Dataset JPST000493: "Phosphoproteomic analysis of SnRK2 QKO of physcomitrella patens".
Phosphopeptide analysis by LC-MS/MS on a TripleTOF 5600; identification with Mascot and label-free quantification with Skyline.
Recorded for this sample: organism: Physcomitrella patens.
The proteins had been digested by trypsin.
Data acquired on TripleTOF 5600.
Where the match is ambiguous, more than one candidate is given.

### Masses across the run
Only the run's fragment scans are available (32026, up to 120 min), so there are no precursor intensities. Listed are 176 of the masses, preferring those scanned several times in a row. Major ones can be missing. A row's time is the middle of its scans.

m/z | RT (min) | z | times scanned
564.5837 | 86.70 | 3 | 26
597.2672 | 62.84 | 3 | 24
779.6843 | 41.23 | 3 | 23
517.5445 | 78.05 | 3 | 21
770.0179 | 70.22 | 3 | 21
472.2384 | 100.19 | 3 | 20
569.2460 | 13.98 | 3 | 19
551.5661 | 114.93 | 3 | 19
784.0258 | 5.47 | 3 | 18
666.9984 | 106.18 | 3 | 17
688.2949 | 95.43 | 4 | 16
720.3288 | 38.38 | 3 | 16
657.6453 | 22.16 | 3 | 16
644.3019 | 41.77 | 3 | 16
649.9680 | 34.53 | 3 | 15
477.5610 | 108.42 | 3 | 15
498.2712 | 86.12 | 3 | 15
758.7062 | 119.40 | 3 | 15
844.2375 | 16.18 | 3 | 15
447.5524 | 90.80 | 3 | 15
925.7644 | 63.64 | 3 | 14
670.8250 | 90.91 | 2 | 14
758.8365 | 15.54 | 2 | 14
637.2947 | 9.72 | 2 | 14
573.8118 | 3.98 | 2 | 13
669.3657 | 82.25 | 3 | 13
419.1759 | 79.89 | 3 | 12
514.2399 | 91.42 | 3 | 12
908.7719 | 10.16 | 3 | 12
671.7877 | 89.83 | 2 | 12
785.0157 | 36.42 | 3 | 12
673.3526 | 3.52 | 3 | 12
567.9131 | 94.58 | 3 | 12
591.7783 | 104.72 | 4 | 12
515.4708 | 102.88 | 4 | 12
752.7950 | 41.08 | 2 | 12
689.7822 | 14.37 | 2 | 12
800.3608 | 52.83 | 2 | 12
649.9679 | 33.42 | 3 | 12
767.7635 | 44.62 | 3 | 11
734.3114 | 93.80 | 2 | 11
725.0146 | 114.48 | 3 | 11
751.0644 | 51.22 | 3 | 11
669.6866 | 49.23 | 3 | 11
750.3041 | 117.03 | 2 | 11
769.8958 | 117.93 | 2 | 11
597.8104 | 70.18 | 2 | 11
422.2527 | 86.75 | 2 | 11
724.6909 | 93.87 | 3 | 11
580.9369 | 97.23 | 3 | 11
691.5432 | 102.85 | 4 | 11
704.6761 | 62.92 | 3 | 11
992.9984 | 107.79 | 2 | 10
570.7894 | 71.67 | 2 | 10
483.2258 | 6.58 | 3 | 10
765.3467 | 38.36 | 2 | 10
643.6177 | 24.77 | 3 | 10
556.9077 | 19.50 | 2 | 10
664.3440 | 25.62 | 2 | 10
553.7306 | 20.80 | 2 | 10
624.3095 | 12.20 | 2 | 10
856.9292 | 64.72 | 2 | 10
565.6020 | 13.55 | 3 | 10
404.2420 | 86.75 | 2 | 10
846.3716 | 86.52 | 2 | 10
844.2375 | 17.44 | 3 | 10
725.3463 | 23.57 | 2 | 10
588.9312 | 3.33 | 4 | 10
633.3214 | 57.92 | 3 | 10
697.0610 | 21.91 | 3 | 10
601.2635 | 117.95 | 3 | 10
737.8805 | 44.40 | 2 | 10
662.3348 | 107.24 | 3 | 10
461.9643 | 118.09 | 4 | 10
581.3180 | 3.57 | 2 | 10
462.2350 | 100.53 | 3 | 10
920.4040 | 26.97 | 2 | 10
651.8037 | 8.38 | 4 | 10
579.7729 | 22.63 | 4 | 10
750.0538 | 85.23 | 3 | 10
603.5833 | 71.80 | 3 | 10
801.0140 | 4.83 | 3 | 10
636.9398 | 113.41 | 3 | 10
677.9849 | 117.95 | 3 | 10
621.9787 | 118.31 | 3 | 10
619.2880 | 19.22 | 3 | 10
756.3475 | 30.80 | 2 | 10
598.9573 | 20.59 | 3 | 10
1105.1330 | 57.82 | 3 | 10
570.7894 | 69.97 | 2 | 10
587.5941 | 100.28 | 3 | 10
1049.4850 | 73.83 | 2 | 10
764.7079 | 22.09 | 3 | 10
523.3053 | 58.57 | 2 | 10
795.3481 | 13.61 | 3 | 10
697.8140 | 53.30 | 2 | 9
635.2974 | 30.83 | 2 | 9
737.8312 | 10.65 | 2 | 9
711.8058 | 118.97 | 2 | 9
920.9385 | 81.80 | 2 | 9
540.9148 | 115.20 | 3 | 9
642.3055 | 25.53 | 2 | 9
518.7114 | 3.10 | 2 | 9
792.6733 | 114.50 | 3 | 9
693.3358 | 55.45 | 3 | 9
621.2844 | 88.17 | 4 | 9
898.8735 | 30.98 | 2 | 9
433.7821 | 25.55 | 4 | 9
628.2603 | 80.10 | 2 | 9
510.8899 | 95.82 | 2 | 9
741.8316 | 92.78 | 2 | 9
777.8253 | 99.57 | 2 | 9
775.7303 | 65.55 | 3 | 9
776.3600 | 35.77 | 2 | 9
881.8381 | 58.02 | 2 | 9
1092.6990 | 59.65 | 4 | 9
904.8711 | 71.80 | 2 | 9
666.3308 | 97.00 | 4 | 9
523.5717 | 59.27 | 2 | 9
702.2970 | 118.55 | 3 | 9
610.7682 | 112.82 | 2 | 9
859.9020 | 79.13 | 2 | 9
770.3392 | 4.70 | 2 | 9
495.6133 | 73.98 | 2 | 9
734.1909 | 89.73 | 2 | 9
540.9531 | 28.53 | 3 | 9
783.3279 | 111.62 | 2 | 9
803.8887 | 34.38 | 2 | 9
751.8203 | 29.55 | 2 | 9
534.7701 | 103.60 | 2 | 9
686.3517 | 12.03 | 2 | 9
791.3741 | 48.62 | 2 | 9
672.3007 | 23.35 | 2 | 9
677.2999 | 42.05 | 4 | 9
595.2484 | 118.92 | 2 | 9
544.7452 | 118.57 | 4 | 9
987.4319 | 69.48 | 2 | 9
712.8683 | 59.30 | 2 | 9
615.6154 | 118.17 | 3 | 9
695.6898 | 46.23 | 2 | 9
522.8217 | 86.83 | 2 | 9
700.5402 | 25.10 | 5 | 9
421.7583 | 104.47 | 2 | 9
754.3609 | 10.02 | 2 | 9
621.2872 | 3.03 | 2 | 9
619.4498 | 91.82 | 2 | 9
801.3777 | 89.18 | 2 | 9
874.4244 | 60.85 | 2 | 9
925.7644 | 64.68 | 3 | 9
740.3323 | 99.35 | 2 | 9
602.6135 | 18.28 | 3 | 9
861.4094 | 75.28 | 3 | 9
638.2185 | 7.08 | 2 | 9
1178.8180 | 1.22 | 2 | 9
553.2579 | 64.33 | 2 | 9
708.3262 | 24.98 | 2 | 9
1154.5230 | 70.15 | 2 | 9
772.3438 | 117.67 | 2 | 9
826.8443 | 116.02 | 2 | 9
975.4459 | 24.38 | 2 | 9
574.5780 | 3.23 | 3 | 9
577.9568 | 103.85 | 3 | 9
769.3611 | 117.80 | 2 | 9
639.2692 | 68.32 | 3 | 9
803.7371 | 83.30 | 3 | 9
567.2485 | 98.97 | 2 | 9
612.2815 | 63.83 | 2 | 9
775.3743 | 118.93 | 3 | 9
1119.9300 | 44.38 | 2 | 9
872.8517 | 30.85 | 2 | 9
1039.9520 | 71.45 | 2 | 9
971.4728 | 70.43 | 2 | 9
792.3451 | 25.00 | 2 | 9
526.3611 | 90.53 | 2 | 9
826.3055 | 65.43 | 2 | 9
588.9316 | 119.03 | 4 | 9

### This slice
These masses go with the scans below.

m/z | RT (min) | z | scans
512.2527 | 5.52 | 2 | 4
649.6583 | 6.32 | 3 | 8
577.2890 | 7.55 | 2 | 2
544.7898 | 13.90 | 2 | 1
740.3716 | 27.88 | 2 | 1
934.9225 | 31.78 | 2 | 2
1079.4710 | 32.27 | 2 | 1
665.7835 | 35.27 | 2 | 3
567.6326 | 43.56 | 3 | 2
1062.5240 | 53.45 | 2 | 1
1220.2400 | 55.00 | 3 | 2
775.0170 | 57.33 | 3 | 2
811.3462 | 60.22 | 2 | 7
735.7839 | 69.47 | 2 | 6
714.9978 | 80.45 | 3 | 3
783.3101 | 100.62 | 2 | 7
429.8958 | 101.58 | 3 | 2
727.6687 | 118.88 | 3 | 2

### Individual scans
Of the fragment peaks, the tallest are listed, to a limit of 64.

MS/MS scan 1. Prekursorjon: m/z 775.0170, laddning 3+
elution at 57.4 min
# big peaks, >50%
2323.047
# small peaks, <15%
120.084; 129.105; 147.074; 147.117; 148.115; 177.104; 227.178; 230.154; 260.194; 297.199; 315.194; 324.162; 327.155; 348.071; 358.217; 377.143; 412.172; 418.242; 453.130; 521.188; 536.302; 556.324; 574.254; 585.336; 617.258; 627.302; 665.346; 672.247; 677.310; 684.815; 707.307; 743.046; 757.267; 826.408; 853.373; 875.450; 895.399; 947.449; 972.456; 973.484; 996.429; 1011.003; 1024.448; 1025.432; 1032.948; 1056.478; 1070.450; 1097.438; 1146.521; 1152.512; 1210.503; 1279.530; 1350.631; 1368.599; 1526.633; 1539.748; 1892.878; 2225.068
Annotated peaks:
y2 +LK 260.194
y4 +EF 536.302
y5 +E 665.346
y7 +DD 895.399
y8 +E 1024.448
y10++ +TK 627.302
y11 +D 1368.599
y11++ 684.815
y14++ +LGI 826.408
b6 672.247
b10 1070.450
y11-H2O 1350.631
y17-H3PO4 1892.878
y18-H3PO4++ 1011.003
b6-H3PO4 574.254
b10-H3PO4 972.456
b14-NH3 1526.633
a2 177.104
int(DEEF) 521.188
immonium F 120.084
Proposed peptide: GFKS[Phospho]GDLGIDTKEDDEEFLK
Assignment confidence: 0.99

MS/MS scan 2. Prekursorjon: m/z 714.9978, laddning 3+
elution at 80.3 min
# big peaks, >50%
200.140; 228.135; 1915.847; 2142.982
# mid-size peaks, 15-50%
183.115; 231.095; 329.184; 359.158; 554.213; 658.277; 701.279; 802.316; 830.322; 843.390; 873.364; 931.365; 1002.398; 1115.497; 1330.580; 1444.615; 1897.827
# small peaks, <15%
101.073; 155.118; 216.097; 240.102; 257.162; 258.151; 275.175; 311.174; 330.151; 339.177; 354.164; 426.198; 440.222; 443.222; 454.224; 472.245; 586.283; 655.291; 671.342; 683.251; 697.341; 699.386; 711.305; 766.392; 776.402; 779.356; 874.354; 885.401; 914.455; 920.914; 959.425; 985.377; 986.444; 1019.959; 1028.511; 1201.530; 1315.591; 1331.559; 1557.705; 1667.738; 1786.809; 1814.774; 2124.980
Annotated peaks:
y2 +QK 275.175
y3 +C[Glutathione] 683.251
y4 +F 830.322
y5 +T 931.365
y6 +A 1002.398
y7 +L 1115.497
y9 +SQ 1330.580
y10 +N 1444.615
y11 +I 1557.705
y11++ 779.356
y12++ +Q 843.390
y13 +E 1814.774
y14 +T 1915.847
b2 +NI 228.135
b3 +T 329.184
b5 +EQ 586.283
b9 1028.511
y2-H2O 257.162
y6-NH3 985.377
y12-H2O 1667.738
y14-H2O 1897.827
b3-H2O 311.174
b4-H2O 440.222
a2 200.140
prec 2142.982
int(SQ) 216.097
int(TEQ) 359.158
immonium Q 101.073
Proposed peptide: NITEQINSQLATFC[Glutathione]QK
Assignment confidence: 0.90

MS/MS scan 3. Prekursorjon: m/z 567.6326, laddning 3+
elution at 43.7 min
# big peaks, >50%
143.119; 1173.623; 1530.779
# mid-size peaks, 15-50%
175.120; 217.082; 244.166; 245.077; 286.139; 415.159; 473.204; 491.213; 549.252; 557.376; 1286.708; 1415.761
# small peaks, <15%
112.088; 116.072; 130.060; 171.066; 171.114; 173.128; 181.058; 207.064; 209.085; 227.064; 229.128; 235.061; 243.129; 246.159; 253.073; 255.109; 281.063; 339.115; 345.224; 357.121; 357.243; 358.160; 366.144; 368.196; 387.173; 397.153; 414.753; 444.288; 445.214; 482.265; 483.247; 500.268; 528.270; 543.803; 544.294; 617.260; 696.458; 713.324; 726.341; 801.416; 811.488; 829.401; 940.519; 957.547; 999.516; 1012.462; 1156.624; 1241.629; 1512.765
Annotated peaks:
y1 +R 175.120
y2 +A 246.159
y3 +V 345.224
y4 +V 444.288
y5 +L 557.376
y6++ +R 357.243
y7++ +D 414.753
y8 +E 957.547
y9++ +E 543.803
y10 +S 1173.623
y11 +L 1286.708
y12 +E 1415.761
y13 +D 1530.779
b2 +GL 171.114
b3 +D 286.139
b5 +EL 528.270
y2-NH3 229.128
y6-NH3 696.458
y7-NH3 811.488
y8-NH3 940.519
y13-H2O 1512.765
b7-H2O 726.341
a2 143.119
int(SE) 217.082
int(DE) 245.077
int(LDE) 358.160
immonium R-NH3 112.088
Proposed peptide: GLDELSEEDRLVVAR
Assignment confidence: 0.99

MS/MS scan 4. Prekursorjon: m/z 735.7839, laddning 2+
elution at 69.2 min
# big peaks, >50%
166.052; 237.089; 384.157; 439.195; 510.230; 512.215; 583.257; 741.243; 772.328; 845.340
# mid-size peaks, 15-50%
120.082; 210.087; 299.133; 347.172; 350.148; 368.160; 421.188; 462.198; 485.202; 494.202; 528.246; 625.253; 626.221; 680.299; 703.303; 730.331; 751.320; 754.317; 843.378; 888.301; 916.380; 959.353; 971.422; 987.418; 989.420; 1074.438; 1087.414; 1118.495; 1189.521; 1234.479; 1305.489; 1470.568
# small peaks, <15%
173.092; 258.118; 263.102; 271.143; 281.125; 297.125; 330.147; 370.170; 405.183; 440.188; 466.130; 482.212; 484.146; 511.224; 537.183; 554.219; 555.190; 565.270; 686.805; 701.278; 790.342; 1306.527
Annotated peaks:
y1 +M[Oxidation] 166.052
y2 +A 237.089
y3 +F 384.157
y4 +Q 512.215
y5 +A 583.257
y6 +F 730.331
y7 +D 845.340
y8 +A 916.380
y9 +A 987.418
y10 +S 1074.438
b5 484.146
b6 +A 555.190
b7 +A 626.221
b8 +D 741.243
b9 +F 888.301
b10 +A 959.353
b11 +Q 1087.414
b12 +F 1234.479
b13 +A 1305.489
y2-CH4SO 173.092
y4-H2O 494.202
b4-H3PO4 299.133
b5-H2O 466.130
b7-H3PO4 528.246
b9-H3PO4 790.342
b11-H3PO4 989.420
prec-H3PO4++ 686.805
int(DF) 263.102
int(FAQ) 347.172
int(DFAQ) 462.198
immonium F 120.082
Proposed peptide: ASS[Phospho]ASAADFAQFAM[Oxidation]
Assignment confidence: 0.55
Not ruled out: AS[Phospho]SASAADFAQFAM[Oxidation] (confidence 0.40)

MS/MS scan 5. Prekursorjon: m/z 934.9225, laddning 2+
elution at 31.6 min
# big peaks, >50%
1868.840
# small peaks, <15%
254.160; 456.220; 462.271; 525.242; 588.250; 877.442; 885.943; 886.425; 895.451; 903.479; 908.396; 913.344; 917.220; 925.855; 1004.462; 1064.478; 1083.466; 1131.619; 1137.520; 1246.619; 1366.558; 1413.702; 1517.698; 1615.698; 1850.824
Annotated peaks:
y8 903.479
y10 +VE 1131.619
y11 +D 1246.619
y14 +SDS[Phospho] 1615.698
b2 +RP 254.160
b4 +SD 456.220
b12 1366.558
y14-H3PO4 1517.698
b5-H3PO4 525.242
prec-H3PO4++ 885.943
prec 1868.840
Proposed peptide: RPSDS[Phospho]DVESEALQVTR
Assignment confidence: 0.85
Not ruled out: other (confidence 0.15)

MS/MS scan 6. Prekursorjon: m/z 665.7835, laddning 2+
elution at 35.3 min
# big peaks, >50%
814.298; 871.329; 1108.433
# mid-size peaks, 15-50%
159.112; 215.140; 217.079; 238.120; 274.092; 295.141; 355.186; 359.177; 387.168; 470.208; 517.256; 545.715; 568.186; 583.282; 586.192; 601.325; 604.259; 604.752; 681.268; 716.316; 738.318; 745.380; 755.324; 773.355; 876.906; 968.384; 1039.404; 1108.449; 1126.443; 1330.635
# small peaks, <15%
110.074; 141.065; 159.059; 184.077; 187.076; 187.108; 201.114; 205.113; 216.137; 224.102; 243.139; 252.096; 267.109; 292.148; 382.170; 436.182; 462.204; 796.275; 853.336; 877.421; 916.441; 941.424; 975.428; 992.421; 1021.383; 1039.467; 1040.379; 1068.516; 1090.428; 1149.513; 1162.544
Annotated peaks:
y2 +VS 205.113
y3 +S 292.148
y6 +GPA 517.256
y8 +LD 745.380
b5 586.192
b7 +LD 814.298
b8 +G 871.329
b9 +P 968.384
b10 +A 1039.404
b11 +S 1126.443
y2-H2O 187.108
b2-CH4SO 141.065
b4-H3PO4 387.168
b5-H2O 568.186
b6-H2O 681.268
b7-H3PO4 716.316
b7-H2O 796.275
b8-H3PO4 773.355
b10-H3PO4 941.424
b10-H2O 1021.383
b11-H2O 1108.433
int(LT) 215.140
Proposed peptide: M[Oxidation]GS[Phospho]LTLDGPASVS
Assignment confidence: 0.90
Not ruled out: M[Oxidation]GSLT[Phospho]LDGPASVS (confidence 0.10)

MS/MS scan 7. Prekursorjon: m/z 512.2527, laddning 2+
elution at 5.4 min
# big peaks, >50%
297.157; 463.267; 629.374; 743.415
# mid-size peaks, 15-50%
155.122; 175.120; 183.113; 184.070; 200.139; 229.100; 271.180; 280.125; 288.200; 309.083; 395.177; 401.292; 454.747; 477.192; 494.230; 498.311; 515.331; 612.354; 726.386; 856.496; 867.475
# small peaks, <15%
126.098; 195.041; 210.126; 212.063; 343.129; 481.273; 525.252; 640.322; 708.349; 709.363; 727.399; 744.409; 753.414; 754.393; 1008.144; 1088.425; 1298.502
Annotated peaks:
y1 +R 175.120
y2 +L 288.200
y3 +L 401.292
y4 +N 515.331
y5 +N 629.374
y6 +N 743.415
y7 +L 856.496
y2-NH3 271.180
y4-NH3 498.311
y5-NH3 612.354
y6-NH3 726.386
b2-H3PO4 183.113
b3-H3PO4 297.157
b5-H3PO4 525.252
prec-H3PO4++ 463.267
Proposed peptide: S[Phospho]LNNNLLR
Assignment confidence: 0.99

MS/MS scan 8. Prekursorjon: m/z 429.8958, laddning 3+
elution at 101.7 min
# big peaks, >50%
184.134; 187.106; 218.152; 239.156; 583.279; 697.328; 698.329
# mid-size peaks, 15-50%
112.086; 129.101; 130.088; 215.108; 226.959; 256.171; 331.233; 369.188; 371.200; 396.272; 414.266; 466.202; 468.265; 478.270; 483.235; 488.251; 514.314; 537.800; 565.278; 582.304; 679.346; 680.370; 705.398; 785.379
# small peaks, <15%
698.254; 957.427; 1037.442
Annotated peaks:
y2 +AK 218.152
y3 +I 331.233
y4 +M[Oxidation] 478.270
y6 +NI 705.398
b3 +DVR 371.200
b4 +P 468.265
b5 +D 583.279
b6 +N 697.328
y1-H2O 129.101
y1-NH3 130.088
b5-H2O 565.278
a2 187.106
int(RPD) 369.188
int(RPDN) 483.235
int(NIM[Oxidation]I) 488.251
immonium R-NH3 112.086
Proposed peptide: DVRPDNIM[Oxidation]IAK
Assignment confidence: 0.99

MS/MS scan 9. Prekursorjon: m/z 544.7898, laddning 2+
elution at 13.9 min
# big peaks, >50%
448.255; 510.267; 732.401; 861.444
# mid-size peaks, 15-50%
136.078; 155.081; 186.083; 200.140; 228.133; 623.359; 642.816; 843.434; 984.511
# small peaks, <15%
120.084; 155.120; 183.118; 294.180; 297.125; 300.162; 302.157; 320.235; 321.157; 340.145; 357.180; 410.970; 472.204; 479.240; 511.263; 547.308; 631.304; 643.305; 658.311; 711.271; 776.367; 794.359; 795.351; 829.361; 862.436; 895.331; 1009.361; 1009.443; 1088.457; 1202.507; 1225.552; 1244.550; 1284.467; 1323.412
Annotated peaks:
y2 +FK 294.180
y4 +PG 448.255
y7 +GQV 732.401
y8 +E 861.444
b2 +NL 228.133
y8-H2O 843.434
a2 200.140
int(PG) 155.081
Proposed peptide: NLEGQVPGFK
Assignment confidence: 0.90

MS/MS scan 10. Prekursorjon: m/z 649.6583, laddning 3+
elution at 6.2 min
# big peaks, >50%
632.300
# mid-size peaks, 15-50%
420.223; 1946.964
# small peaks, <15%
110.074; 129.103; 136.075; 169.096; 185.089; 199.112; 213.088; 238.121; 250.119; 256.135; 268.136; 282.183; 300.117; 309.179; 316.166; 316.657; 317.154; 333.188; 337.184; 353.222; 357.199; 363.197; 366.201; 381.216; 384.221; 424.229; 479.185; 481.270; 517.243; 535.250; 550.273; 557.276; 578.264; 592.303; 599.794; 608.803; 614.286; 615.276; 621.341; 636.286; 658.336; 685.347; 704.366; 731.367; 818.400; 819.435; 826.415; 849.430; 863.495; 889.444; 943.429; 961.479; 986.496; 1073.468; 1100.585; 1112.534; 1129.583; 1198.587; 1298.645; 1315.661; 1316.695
Annotated peaks:
y3 +TGR 333.188
y4 +S 420.223
y5 +D 535.250
y6 +P 632.300
y6++ 316.657
y7 +V 731.367
y8 +S 818.400
y9 +A 889.444
y10 +P 986.496
y14++ 685.347
b4 479.185
b5 +V 578.264
b9 961.479
b11 +PA 1129.583
b12++ +S 608.803
b13 +V 1315.661
b13++ 658.336
y3-NH3 316.166
y5-H2O 517.243
y6-H2O 614.286
y6-NH3 615.276
b4-H3PO4 381.216
b7-H3PO4++ 353.222
b9-H3PO4 863.495
b11-NH3 1112.534
b12-H2O 1198.587
b12-H2O++ 599.794
b13-NH3 1298.645
prec 1946.964
int(AP) 169.096
int(PD) 213.088
Proposed peptide: TPS[Phospho]LVKPSAPASVPDSTGR
Assignment confidence: 0.55
Not ruled out: T[Phospho]PSLVKPSAPASVPDSTGR (confidence 0.45)

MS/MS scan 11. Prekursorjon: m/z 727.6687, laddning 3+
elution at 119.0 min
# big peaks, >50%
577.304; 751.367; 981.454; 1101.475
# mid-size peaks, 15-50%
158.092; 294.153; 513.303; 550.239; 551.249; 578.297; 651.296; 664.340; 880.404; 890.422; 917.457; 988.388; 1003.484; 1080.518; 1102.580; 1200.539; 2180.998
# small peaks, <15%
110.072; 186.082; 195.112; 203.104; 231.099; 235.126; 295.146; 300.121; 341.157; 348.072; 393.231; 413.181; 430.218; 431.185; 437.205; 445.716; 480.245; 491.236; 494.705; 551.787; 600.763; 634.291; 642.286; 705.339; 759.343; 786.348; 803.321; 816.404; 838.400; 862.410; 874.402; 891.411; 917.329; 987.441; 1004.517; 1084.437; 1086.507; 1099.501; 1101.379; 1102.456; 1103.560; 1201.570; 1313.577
Annotated peaks:
y2 +M[Oxidation]K 294.153
y4 +SV 480.245
y5 +P 577.304
y6 +S 664.340
y7 +S 751.367
y8 +E 880.404
y9 +T 981.454
y9++ 491.236
y10 +V 1080.518
b10 988.388
b10++ 494.705
b11 +L 1101.475
b11++ 551.249
b12 +V 1200.539
b12++ 600.763
b13++ +T 651.296
b15++ +ES 759.343
y5-CH4SO 513.303
y8-H2O 862.410
y9-CH4SO 917.457
b5-H3PO4 413.181
b6-H3PO4 550.239
b10-H3PO4 890.422
b10-H3PO4++ 445.716
b11-H3PO4 1003.484
b11-NH3 1084.437
b12-H3PO4 1102.580
b12-H3PO4++ 551.787
b13-H2O++ 642.286
a2 158.092
prec 2180.998
int(TE-CO) 203.104
int(TE) 231.099
immonium H 110.072
Proposed peptide: NAGS[Phospho]THPTAALVTESSPSVM[Oxidation]K
Assignment confidence: 0.55
Not ruled out: NAGST[Phospho]HPTAALVTESSPSVM[Oxidation]K (confidence 0.25); NAGSTHPT[Phospho]AALVTESSPSVM[Oxidation]K (confidence 0.15)

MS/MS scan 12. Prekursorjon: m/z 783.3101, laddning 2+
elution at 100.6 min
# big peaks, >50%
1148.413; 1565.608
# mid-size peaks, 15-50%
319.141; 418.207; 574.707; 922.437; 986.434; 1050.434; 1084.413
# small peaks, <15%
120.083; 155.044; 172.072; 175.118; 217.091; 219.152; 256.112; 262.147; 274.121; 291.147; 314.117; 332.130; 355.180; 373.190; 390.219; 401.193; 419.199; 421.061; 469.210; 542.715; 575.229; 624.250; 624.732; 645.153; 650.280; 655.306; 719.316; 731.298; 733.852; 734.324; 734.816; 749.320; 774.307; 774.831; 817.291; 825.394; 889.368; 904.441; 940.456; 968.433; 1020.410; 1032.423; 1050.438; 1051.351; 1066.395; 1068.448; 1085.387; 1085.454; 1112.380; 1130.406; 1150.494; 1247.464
Annotated peaks:
y1 +R 175.118
y2 +S 262.147
y7 817.291
y9 +SM[Oxidation] 1051.351
y10 +P 1148.413
y10++ 574.707
y11 +V 1247.464
y11++ 624.250
b2 +GN 172.072
b3 +F 319.141
b4 +V 418.207
b7 +PSM[Oxidation] 749.320
y7-H3PO4 719.316
y10-H3PO4 1050.434
y10-CH4SO 1084.413
y10-H2O 1130.406
b2-NH3 155.044
a3 291.147
prec-H3PO4++ 734.324
prec-H2O++ 774.307
prec 1565.608
immonium F 120.083
Proposed peptide: GNFVPSM[Oxidation]PSM[Oxidation]GS[Phospho]SR
Assignment confidence: 0.55
Not ruled out: GNFVPSM[Oxidation]PS[Phospho]M[Oxidation]GSSR (confidence 0.35); GNFVPSM[Oxidation]PSM[Oxidation]GSS[Phospho]R (confidence 0.10)

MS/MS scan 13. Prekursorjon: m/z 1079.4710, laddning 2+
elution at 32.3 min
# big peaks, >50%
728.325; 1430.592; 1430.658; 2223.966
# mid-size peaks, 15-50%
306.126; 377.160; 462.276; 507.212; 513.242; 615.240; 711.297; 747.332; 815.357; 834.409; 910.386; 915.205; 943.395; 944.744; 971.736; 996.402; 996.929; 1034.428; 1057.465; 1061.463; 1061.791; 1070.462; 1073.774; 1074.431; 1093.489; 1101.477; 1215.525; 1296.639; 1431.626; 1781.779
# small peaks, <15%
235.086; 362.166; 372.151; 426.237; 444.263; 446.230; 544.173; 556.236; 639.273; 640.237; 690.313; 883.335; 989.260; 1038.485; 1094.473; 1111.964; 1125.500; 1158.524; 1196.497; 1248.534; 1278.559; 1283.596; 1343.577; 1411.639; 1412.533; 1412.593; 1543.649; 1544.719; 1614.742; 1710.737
Annotated peaks:
y3 +ASE 306.126
y4 +A 377.160
y8 690.313
y9 +G 747.332
y10 +Y 910.386
y11 +F 1057.465
y12 +T 1158.524
y13 +G 1215.525
y14 +Q 1343.577
y15 +S 1430.592
y17 +AI 1614.742
b7 615.240
b8 +I 728.325
b9 +S 815.357
b10 +Q 943.395
b12 +GT 1101.477
b13 +F 1248.534
b14 +Y 1411.639
b18 1710.737
b19 +A 1781.779
y15-H2O 1412.593
b8-NH3 711.297
prec-H2O++ 1070.462
int(DANA) 372.151
Proposed peptide: GDANADAISQGTFYGGGQAAASE
Assignment confidence: 0.99

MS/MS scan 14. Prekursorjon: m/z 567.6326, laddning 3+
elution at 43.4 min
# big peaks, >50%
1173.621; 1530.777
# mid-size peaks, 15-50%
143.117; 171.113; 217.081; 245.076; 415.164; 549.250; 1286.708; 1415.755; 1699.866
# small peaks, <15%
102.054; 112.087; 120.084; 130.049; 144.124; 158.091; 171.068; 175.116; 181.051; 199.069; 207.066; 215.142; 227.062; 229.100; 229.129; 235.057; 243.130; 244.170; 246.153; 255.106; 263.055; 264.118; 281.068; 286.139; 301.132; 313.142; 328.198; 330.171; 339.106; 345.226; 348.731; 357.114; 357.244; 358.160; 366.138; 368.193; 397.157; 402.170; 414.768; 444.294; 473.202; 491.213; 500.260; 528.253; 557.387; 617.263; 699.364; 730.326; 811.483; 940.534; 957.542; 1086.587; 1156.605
Same precursor as scan 3 and at about the same time. The peaks in common include scan 3's y4, y5, y6++, y8, y10, y11, y12 and y13.
Annotated peaks:
y1 +R 175.116
y2 +A 246.153
y3 +V 345.226
y4 +V 444.294
y5 +L 557.387
y6++ +R 357.244
y8 +ED 957.542
y9 +E 1086.587
y10 +S 1173.621
y11 +L 1286.708
y12 +E 1415.755
y13 +D 1530.777
b2 +GL 171.113
b3 +D 286.139
y1-NH3 158.091
y2-NH3 229.129
y3-NH3 328.198
y6-NH3++ 348.731
y7-NH3 811.483
y8-NH3 940.534
y10-NH3 1156.605
y12-H2O++ 699.364
a2 143.117
int(SE) 217.081
int(DE) 245.076
int(LDE) 358.160
immonium E 102.054
immonium R-NH3 112.087
Proposed peptide: GLDELSEEDRLVVAR
Assignment confidence: 0.99

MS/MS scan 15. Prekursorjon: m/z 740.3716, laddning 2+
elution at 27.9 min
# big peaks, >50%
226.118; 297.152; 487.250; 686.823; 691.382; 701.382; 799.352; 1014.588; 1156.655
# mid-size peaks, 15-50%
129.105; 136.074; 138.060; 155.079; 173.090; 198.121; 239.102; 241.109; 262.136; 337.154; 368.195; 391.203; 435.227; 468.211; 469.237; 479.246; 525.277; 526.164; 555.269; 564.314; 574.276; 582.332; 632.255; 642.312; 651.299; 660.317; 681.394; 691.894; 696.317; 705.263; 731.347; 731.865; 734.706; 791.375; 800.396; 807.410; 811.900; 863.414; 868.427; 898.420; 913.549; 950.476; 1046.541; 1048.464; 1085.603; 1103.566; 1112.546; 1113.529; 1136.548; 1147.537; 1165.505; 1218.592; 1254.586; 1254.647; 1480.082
Annotated peaks:
y7 799.352
y8 +V 898.420
y10 +TL 1112.546
y12 +AA 1254.647
b2 +PQ 226.118
b3 +A 297.152
b4 +A 368.195
b5 +T 469.237
b6 +L 582.332
b7 +V 681.394
y7-H3PO4 701.382
y9-H3PO4 913.549
y10-H3PO4 1014.588
y11-H3PO4 1085.603
y12-H3PO4 1156.655
b6-H2O 564.314
b10-H2O 950.476
a2 198.121
prec-H3PO4++ 691.382
prec-NH3++ 731.865
int(AT-H2O) 155.079
int(AT) 173.090
Proposed peptide: PQAATLVSAES[Phospho]VVK
Assignment confidence: 0.80
Not ruled out: PQAATLVS[Phospho]AESVVK (confidence 0.10)

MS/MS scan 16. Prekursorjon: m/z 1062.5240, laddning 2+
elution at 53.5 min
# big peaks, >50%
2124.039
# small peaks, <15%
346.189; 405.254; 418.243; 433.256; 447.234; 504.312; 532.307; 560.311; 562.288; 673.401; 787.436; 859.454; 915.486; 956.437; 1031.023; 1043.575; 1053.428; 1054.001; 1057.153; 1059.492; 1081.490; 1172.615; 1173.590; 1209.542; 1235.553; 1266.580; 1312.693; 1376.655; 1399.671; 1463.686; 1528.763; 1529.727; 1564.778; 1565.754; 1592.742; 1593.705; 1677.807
Annotated peaks:
y4 346.189
y5 +T 447.234
y6 +I 560.311
y7 +L 673.401
y8 +N 787.436
y10 +GA 915.486
y11 +Q 1043.575
y12 +E 1172.615
y14 +GM[Oxidation] 1376.655
y15 +S 1463.686
y16 +E 1592.742
y19++ +GYV 956.437
b5 532.307
b10 1081.490
b11 +Q 1209.542
b12 +G 1266.580
b16 1677.807
prec-NH3++ 1054.001
prec 2124.039
Proposed peptide: VLGYVESGM[Oxidation]EQGANLITGGGR
Assignment confidence: 0.99

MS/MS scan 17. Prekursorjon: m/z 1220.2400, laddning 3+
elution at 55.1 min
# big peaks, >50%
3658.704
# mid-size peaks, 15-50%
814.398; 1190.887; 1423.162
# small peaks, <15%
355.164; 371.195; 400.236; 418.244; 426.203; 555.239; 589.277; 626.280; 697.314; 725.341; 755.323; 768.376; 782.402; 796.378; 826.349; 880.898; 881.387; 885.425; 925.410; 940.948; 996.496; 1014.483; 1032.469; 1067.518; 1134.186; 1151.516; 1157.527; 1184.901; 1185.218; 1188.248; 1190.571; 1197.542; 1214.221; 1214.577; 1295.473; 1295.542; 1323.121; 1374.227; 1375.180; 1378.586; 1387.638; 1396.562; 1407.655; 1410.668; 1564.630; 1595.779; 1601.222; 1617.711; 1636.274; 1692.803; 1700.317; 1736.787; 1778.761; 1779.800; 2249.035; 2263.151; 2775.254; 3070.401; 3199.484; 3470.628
Annotated peaks:
y6 589.277
y9 +PGA 814.398
y10 +A 885.425
y11 +E 1014.483
y15 1410.668
y17 +GK 1595.779
y20++ +GEV 940.948
y24 2263.151
y28 2775.254
b12 1396.562
b14 +PA 1564.630
b16 +TI 1778.761
b19++ +GEV 1032.469
b21 +GK 2249.035
b25++ 1323.121
b26++ +E 1387.638
b27++ +A 1423.162
b30 +PGA 3070.401
b31 +E 3199.484
b34 +AEA 3470.628
y4-H2O 371.195
y9-H2O 796.378
b11-H3PO4 1197.542
b16-H2O++ 880.898
b16-NH3++ 881.387
prec-H2O+++ 1214.221
prec-NH3+++ 1214.577
prec 3658.704
int(EAPG) 355.164
int(PGAEAE) 555.239
Proposed peptide: VEVAEEARS[Phospho]EDTPATIGEVGKPEAVEAPGAEAEAVA
Assignment confidence: 0.75
Not ruled out: VEVAEEARSEDT[Phospho]PATIGEVGKPEAVEAPGAEAEAVA (confidence 0.15)

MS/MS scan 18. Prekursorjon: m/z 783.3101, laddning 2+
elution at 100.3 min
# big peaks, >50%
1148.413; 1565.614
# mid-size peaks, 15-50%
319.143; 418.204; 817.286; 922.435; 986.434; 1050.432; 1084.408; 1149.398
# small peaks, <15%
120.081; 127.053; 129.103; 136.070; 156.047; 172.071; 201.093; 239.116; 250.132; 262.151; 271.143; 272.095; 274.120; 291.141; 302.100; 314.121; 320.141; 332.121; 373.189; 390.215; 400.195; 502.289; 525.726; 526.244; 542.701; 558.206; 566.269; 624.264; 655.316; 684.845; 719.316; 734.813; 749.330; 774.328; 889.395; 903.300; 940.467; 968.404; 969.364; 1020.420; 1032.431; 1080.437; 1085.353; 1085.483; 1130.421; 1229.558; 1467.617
Annotated peaks:
y2 +SR 262.151
y7 817.286
y10 +PSM[Oxidation] 1148.413
b2 +GN 172.071
b3 +F 319.143
b4 +V 418.204
b7 +PSM[Oxidation] 749.330
b10 +PSM[Oxidation] 1080.437
y7-H3PO4 719.316
y10-H3PO4 1050.432
y10-CH4SO 1084.408
y10-H2O 1130.421
y10-H3PO4++ 525.726
b4-H2O 400.195
a3 291.141
a4 390.215
prec 1565.614
immonium F 120.081
Proposed peptide: GNFVPSM[Oxidation]PSM[Oxidation]GS[Phospho]SR
Assignment confidence: 0.65
Not ruled out: GNFVPSM[Oxidation]PS[Phospho]M[Oxidation]GSSR (confidence 0.20); GNFVPSM[Oxidation]PSM[Oxidation]GSS[Phospho]R (confidence 0.05)

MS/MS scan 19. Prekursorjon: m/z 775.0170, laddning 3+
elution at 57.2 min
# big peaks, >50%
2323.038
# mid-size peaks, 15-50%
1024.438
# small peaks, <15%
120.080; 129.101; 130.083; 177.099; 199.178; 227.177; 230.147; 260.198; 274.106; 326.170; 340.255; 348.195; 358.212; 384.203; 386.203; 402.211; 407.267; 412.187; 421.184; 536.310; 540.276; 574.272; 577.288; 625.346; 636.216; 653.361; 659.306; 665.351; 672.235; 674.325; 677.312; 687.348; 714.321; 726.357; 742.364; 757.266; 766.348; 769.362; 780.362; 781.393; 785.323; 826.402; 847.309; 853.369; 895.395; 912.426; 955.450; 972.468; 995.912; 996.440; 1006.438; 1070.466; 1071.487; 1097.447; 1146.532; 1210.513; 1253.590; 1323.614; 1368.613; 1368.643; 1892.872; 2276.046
The same precursor as scan 1 and at about the same time. Recurring here: that scan's b10, y2, y4, y5, y7, y8, y11 and y14++.
Annotated peaks:
y2 +LK 260.198
y3 +F 407.267
y4 +E 536.310
y5 +E 665.351
y6 +D 780.362
y7 +D 895.395
y8 +E 1024.438
y10 +TK 1253.590
y11 +D 1368.613
y14++ +LGI 826.402
y16++ +GD 912.426
y17++ +S[Phospho] 995.912
b6 672.235
b7 +L 785.323
b10 +GID 1070.466
y1-H2O 129.101
y8-H2O 1006.438
y17-H3PO4 1892.872
b4-H3PO4 402.211
b6-H3PO4 574.272
b7-H3PO4 687.348
b10-H3PO4 972.468
a2 177.099
prec-H3PO4+++ 742.364
prec 2323.038
immonium F 120.080
Proposed peptide: GFKS[Phospho]GDLGIDTKEDDEEFLK
Assignment confidence: 0.99

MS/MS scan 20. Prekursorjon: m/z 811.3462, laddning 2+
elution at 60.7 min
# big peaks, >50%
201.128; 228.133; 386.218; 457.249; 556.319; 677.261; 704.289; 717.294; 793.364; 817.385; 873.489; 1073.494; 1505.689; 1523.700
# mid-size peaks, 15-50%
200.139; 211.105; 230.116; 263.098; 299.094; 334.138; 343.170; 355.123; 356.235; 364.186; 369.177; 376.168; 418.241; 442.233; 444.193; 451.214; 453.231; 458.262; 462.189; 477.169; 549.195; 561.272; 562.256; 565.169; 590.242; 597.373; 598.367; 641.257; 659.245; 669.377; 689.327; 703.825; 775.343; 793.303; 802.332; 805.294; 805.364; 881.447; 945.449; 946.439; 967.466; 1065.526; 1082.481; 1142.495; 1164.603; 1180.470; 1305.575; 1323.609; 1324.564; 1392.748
Annotated peaks:
y4 549.195
y5 +Q 677.261
y9 1180.470
b2 +NL 228.133
b3 +D 343.170
b4 +V 442.233
b6 +DM[Oxidation] 704.289
b7 +I 817.385
b8 +Q 945.449
b9 +Q 1073.494
b11 +SY 1323.609
y2-H3PO4 201.128
y3-H3PO4 364.186
y4-H3PO4 451.214
y5-H2O 659.245
y8-H3PO4 967.466
y9-H3PO4 1082.481
b2-NH3 211.105
b8-CH4SO 881.447
b10-H2O 1142.495
b11-H2O 1305.575
a2 200.139
prec-H2O++ 802.332
int(DVDM[Oxidation]) 477.169
Proposed peptide: NLDVDM[Oxidation]IQQSYT[Phospho]V
Assignment confidence: 0.90
Not ruled out: NLDVDM[Oxidation]IQQS[Phospho]YTV (confidence 0.10)

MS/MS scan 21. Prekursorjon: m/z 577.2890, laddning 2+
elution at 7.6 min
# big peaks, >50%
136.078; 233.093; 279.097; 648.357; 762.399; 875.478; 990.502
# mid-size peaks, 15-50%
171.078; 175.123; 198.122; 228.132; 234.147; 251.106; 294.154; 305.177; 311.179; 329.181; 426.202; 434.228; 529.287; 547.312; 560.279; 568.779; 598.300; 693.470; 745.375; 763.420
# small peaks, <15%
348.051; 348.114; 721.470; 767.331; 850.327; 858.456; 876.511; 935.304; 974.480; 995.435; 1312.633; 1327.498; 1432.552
Annotated peaks:
y2 +SK 234.147
y3 +A 305.177
y4 +E 434.228
y5 +I 547.312
y6 +T 648.357
y7 +N 762.399
y8 +L 875.478
y9 +D 990.502
b2 +YD 279.097
y7-NH3 745.375
y8-NH3 858.456
a2 251.106
prec-NH3++ 568.779
int(LN) 228.132
int(LNT) 329.181
immonium Y 136.078
Proposed peptide: YDLNTIEASK
Assignment confidence: 0.99

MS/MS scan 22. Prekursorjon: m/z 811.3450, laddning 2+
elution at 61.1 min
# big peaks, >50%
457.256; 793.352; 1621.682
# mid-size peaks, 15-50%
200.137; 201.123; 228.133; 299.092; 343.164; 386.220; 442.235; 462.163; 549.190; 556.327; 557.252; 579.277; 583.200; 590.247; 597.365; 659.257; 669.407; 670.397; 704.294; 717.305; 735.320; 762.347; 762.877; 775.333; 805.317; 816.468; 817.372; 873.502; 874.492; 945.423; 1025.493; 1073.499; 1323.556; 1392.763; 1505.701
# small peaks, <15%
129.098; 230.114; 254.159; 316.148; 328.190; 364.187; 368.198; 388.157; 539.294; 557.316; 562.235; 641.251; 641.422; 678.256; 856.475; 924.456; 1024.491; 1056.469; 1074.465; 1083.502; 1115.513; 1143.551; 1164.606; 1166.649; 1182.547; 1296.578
Same precursor as scan 20 and at about the same time. Shared peaks include that scan's b2, b3, b4, b6, b7, b9 and y4.
Annotated peaks:
y3 +YT[Phospho]V 462.163
y4 +S 549.190
y6 +QQ 805.317
b2 +NL 228.133
b3 +D 343.164
b4 +V 442.235
b5 +D 557.252
b6 +M[Oxidation] 704.294
b7 +I 817.372
b8 +Q 945.423
b9 +Q 1073.499
y2-H3PO4 201.123
y3-H3PO4 364.187
y5-H3PO4 579.277
y5-H2O 659.257
y11-H3PO4 1296.578
b9-NH3 1056.469
a2 200.137
prec-H3PO4++ 762.347
prec 1621.682
Proposed peptide: NLDVDM[Oxidation]IQQSYT[Phospho]V
Assignment confidence: 0.95

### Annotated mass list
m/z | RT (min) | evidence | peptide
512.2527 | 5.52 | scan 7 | S[Phospho]LNNNLLR
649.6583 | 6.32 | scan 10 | TPS[Phospho]LVKPSAPASVPDSTGR (site uncertain)
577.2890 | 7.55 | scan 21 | YDLNTIEASK
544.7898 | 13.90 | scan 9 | NLEGQVPGFK
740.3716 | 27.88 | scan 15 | PQAATLVSAES[Phospho]VVK (site uncertain)
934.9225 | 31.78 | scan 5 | RPSDS[Phospho]DVESEALQVTR
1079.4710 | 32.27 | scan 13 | GDANADAISQGTFYGGGQAAASE
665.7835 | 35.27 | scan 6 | M[Oxidation]GS[Phospho]LTLDGPASVS (site uncertain)
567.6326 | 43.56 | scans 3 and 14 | GLDELSEEDRLVVAR
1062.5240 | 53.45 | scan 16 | VLGYVESGM[Oxidation]EQGANLITGGGR
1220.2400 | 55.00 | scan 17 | VEVAEEARS[Phospho]EDTPATIGEVGKPEAVEAPGAEAEAVA (site uncertain)
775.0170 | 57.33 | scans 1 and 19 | GFKS[Phospho]GDLGIDTKEDDEEFLK
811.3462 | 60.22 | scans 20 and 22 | NLDVDM[Oxidation]IQQSYT[Phospho]V
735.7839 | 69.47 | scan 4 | ASS[Phospho]ASAADFAQFAM[Oxidation] (site uncertain)
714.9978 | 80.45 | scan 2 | NITEQINSQLATFC[Glutathione]QK
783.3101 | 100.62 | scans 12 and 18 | GNFVPSM[Oxidation]PSM[Oxidation]GS[Phospho]SR (site uncertain)
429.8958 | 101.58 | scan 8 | DVRPDNIM[Oxidation]IAK
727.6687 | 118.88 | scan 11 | NAGS[Phospho]THPTAALVTESSPSVM[Oxidation]K (site uncertain)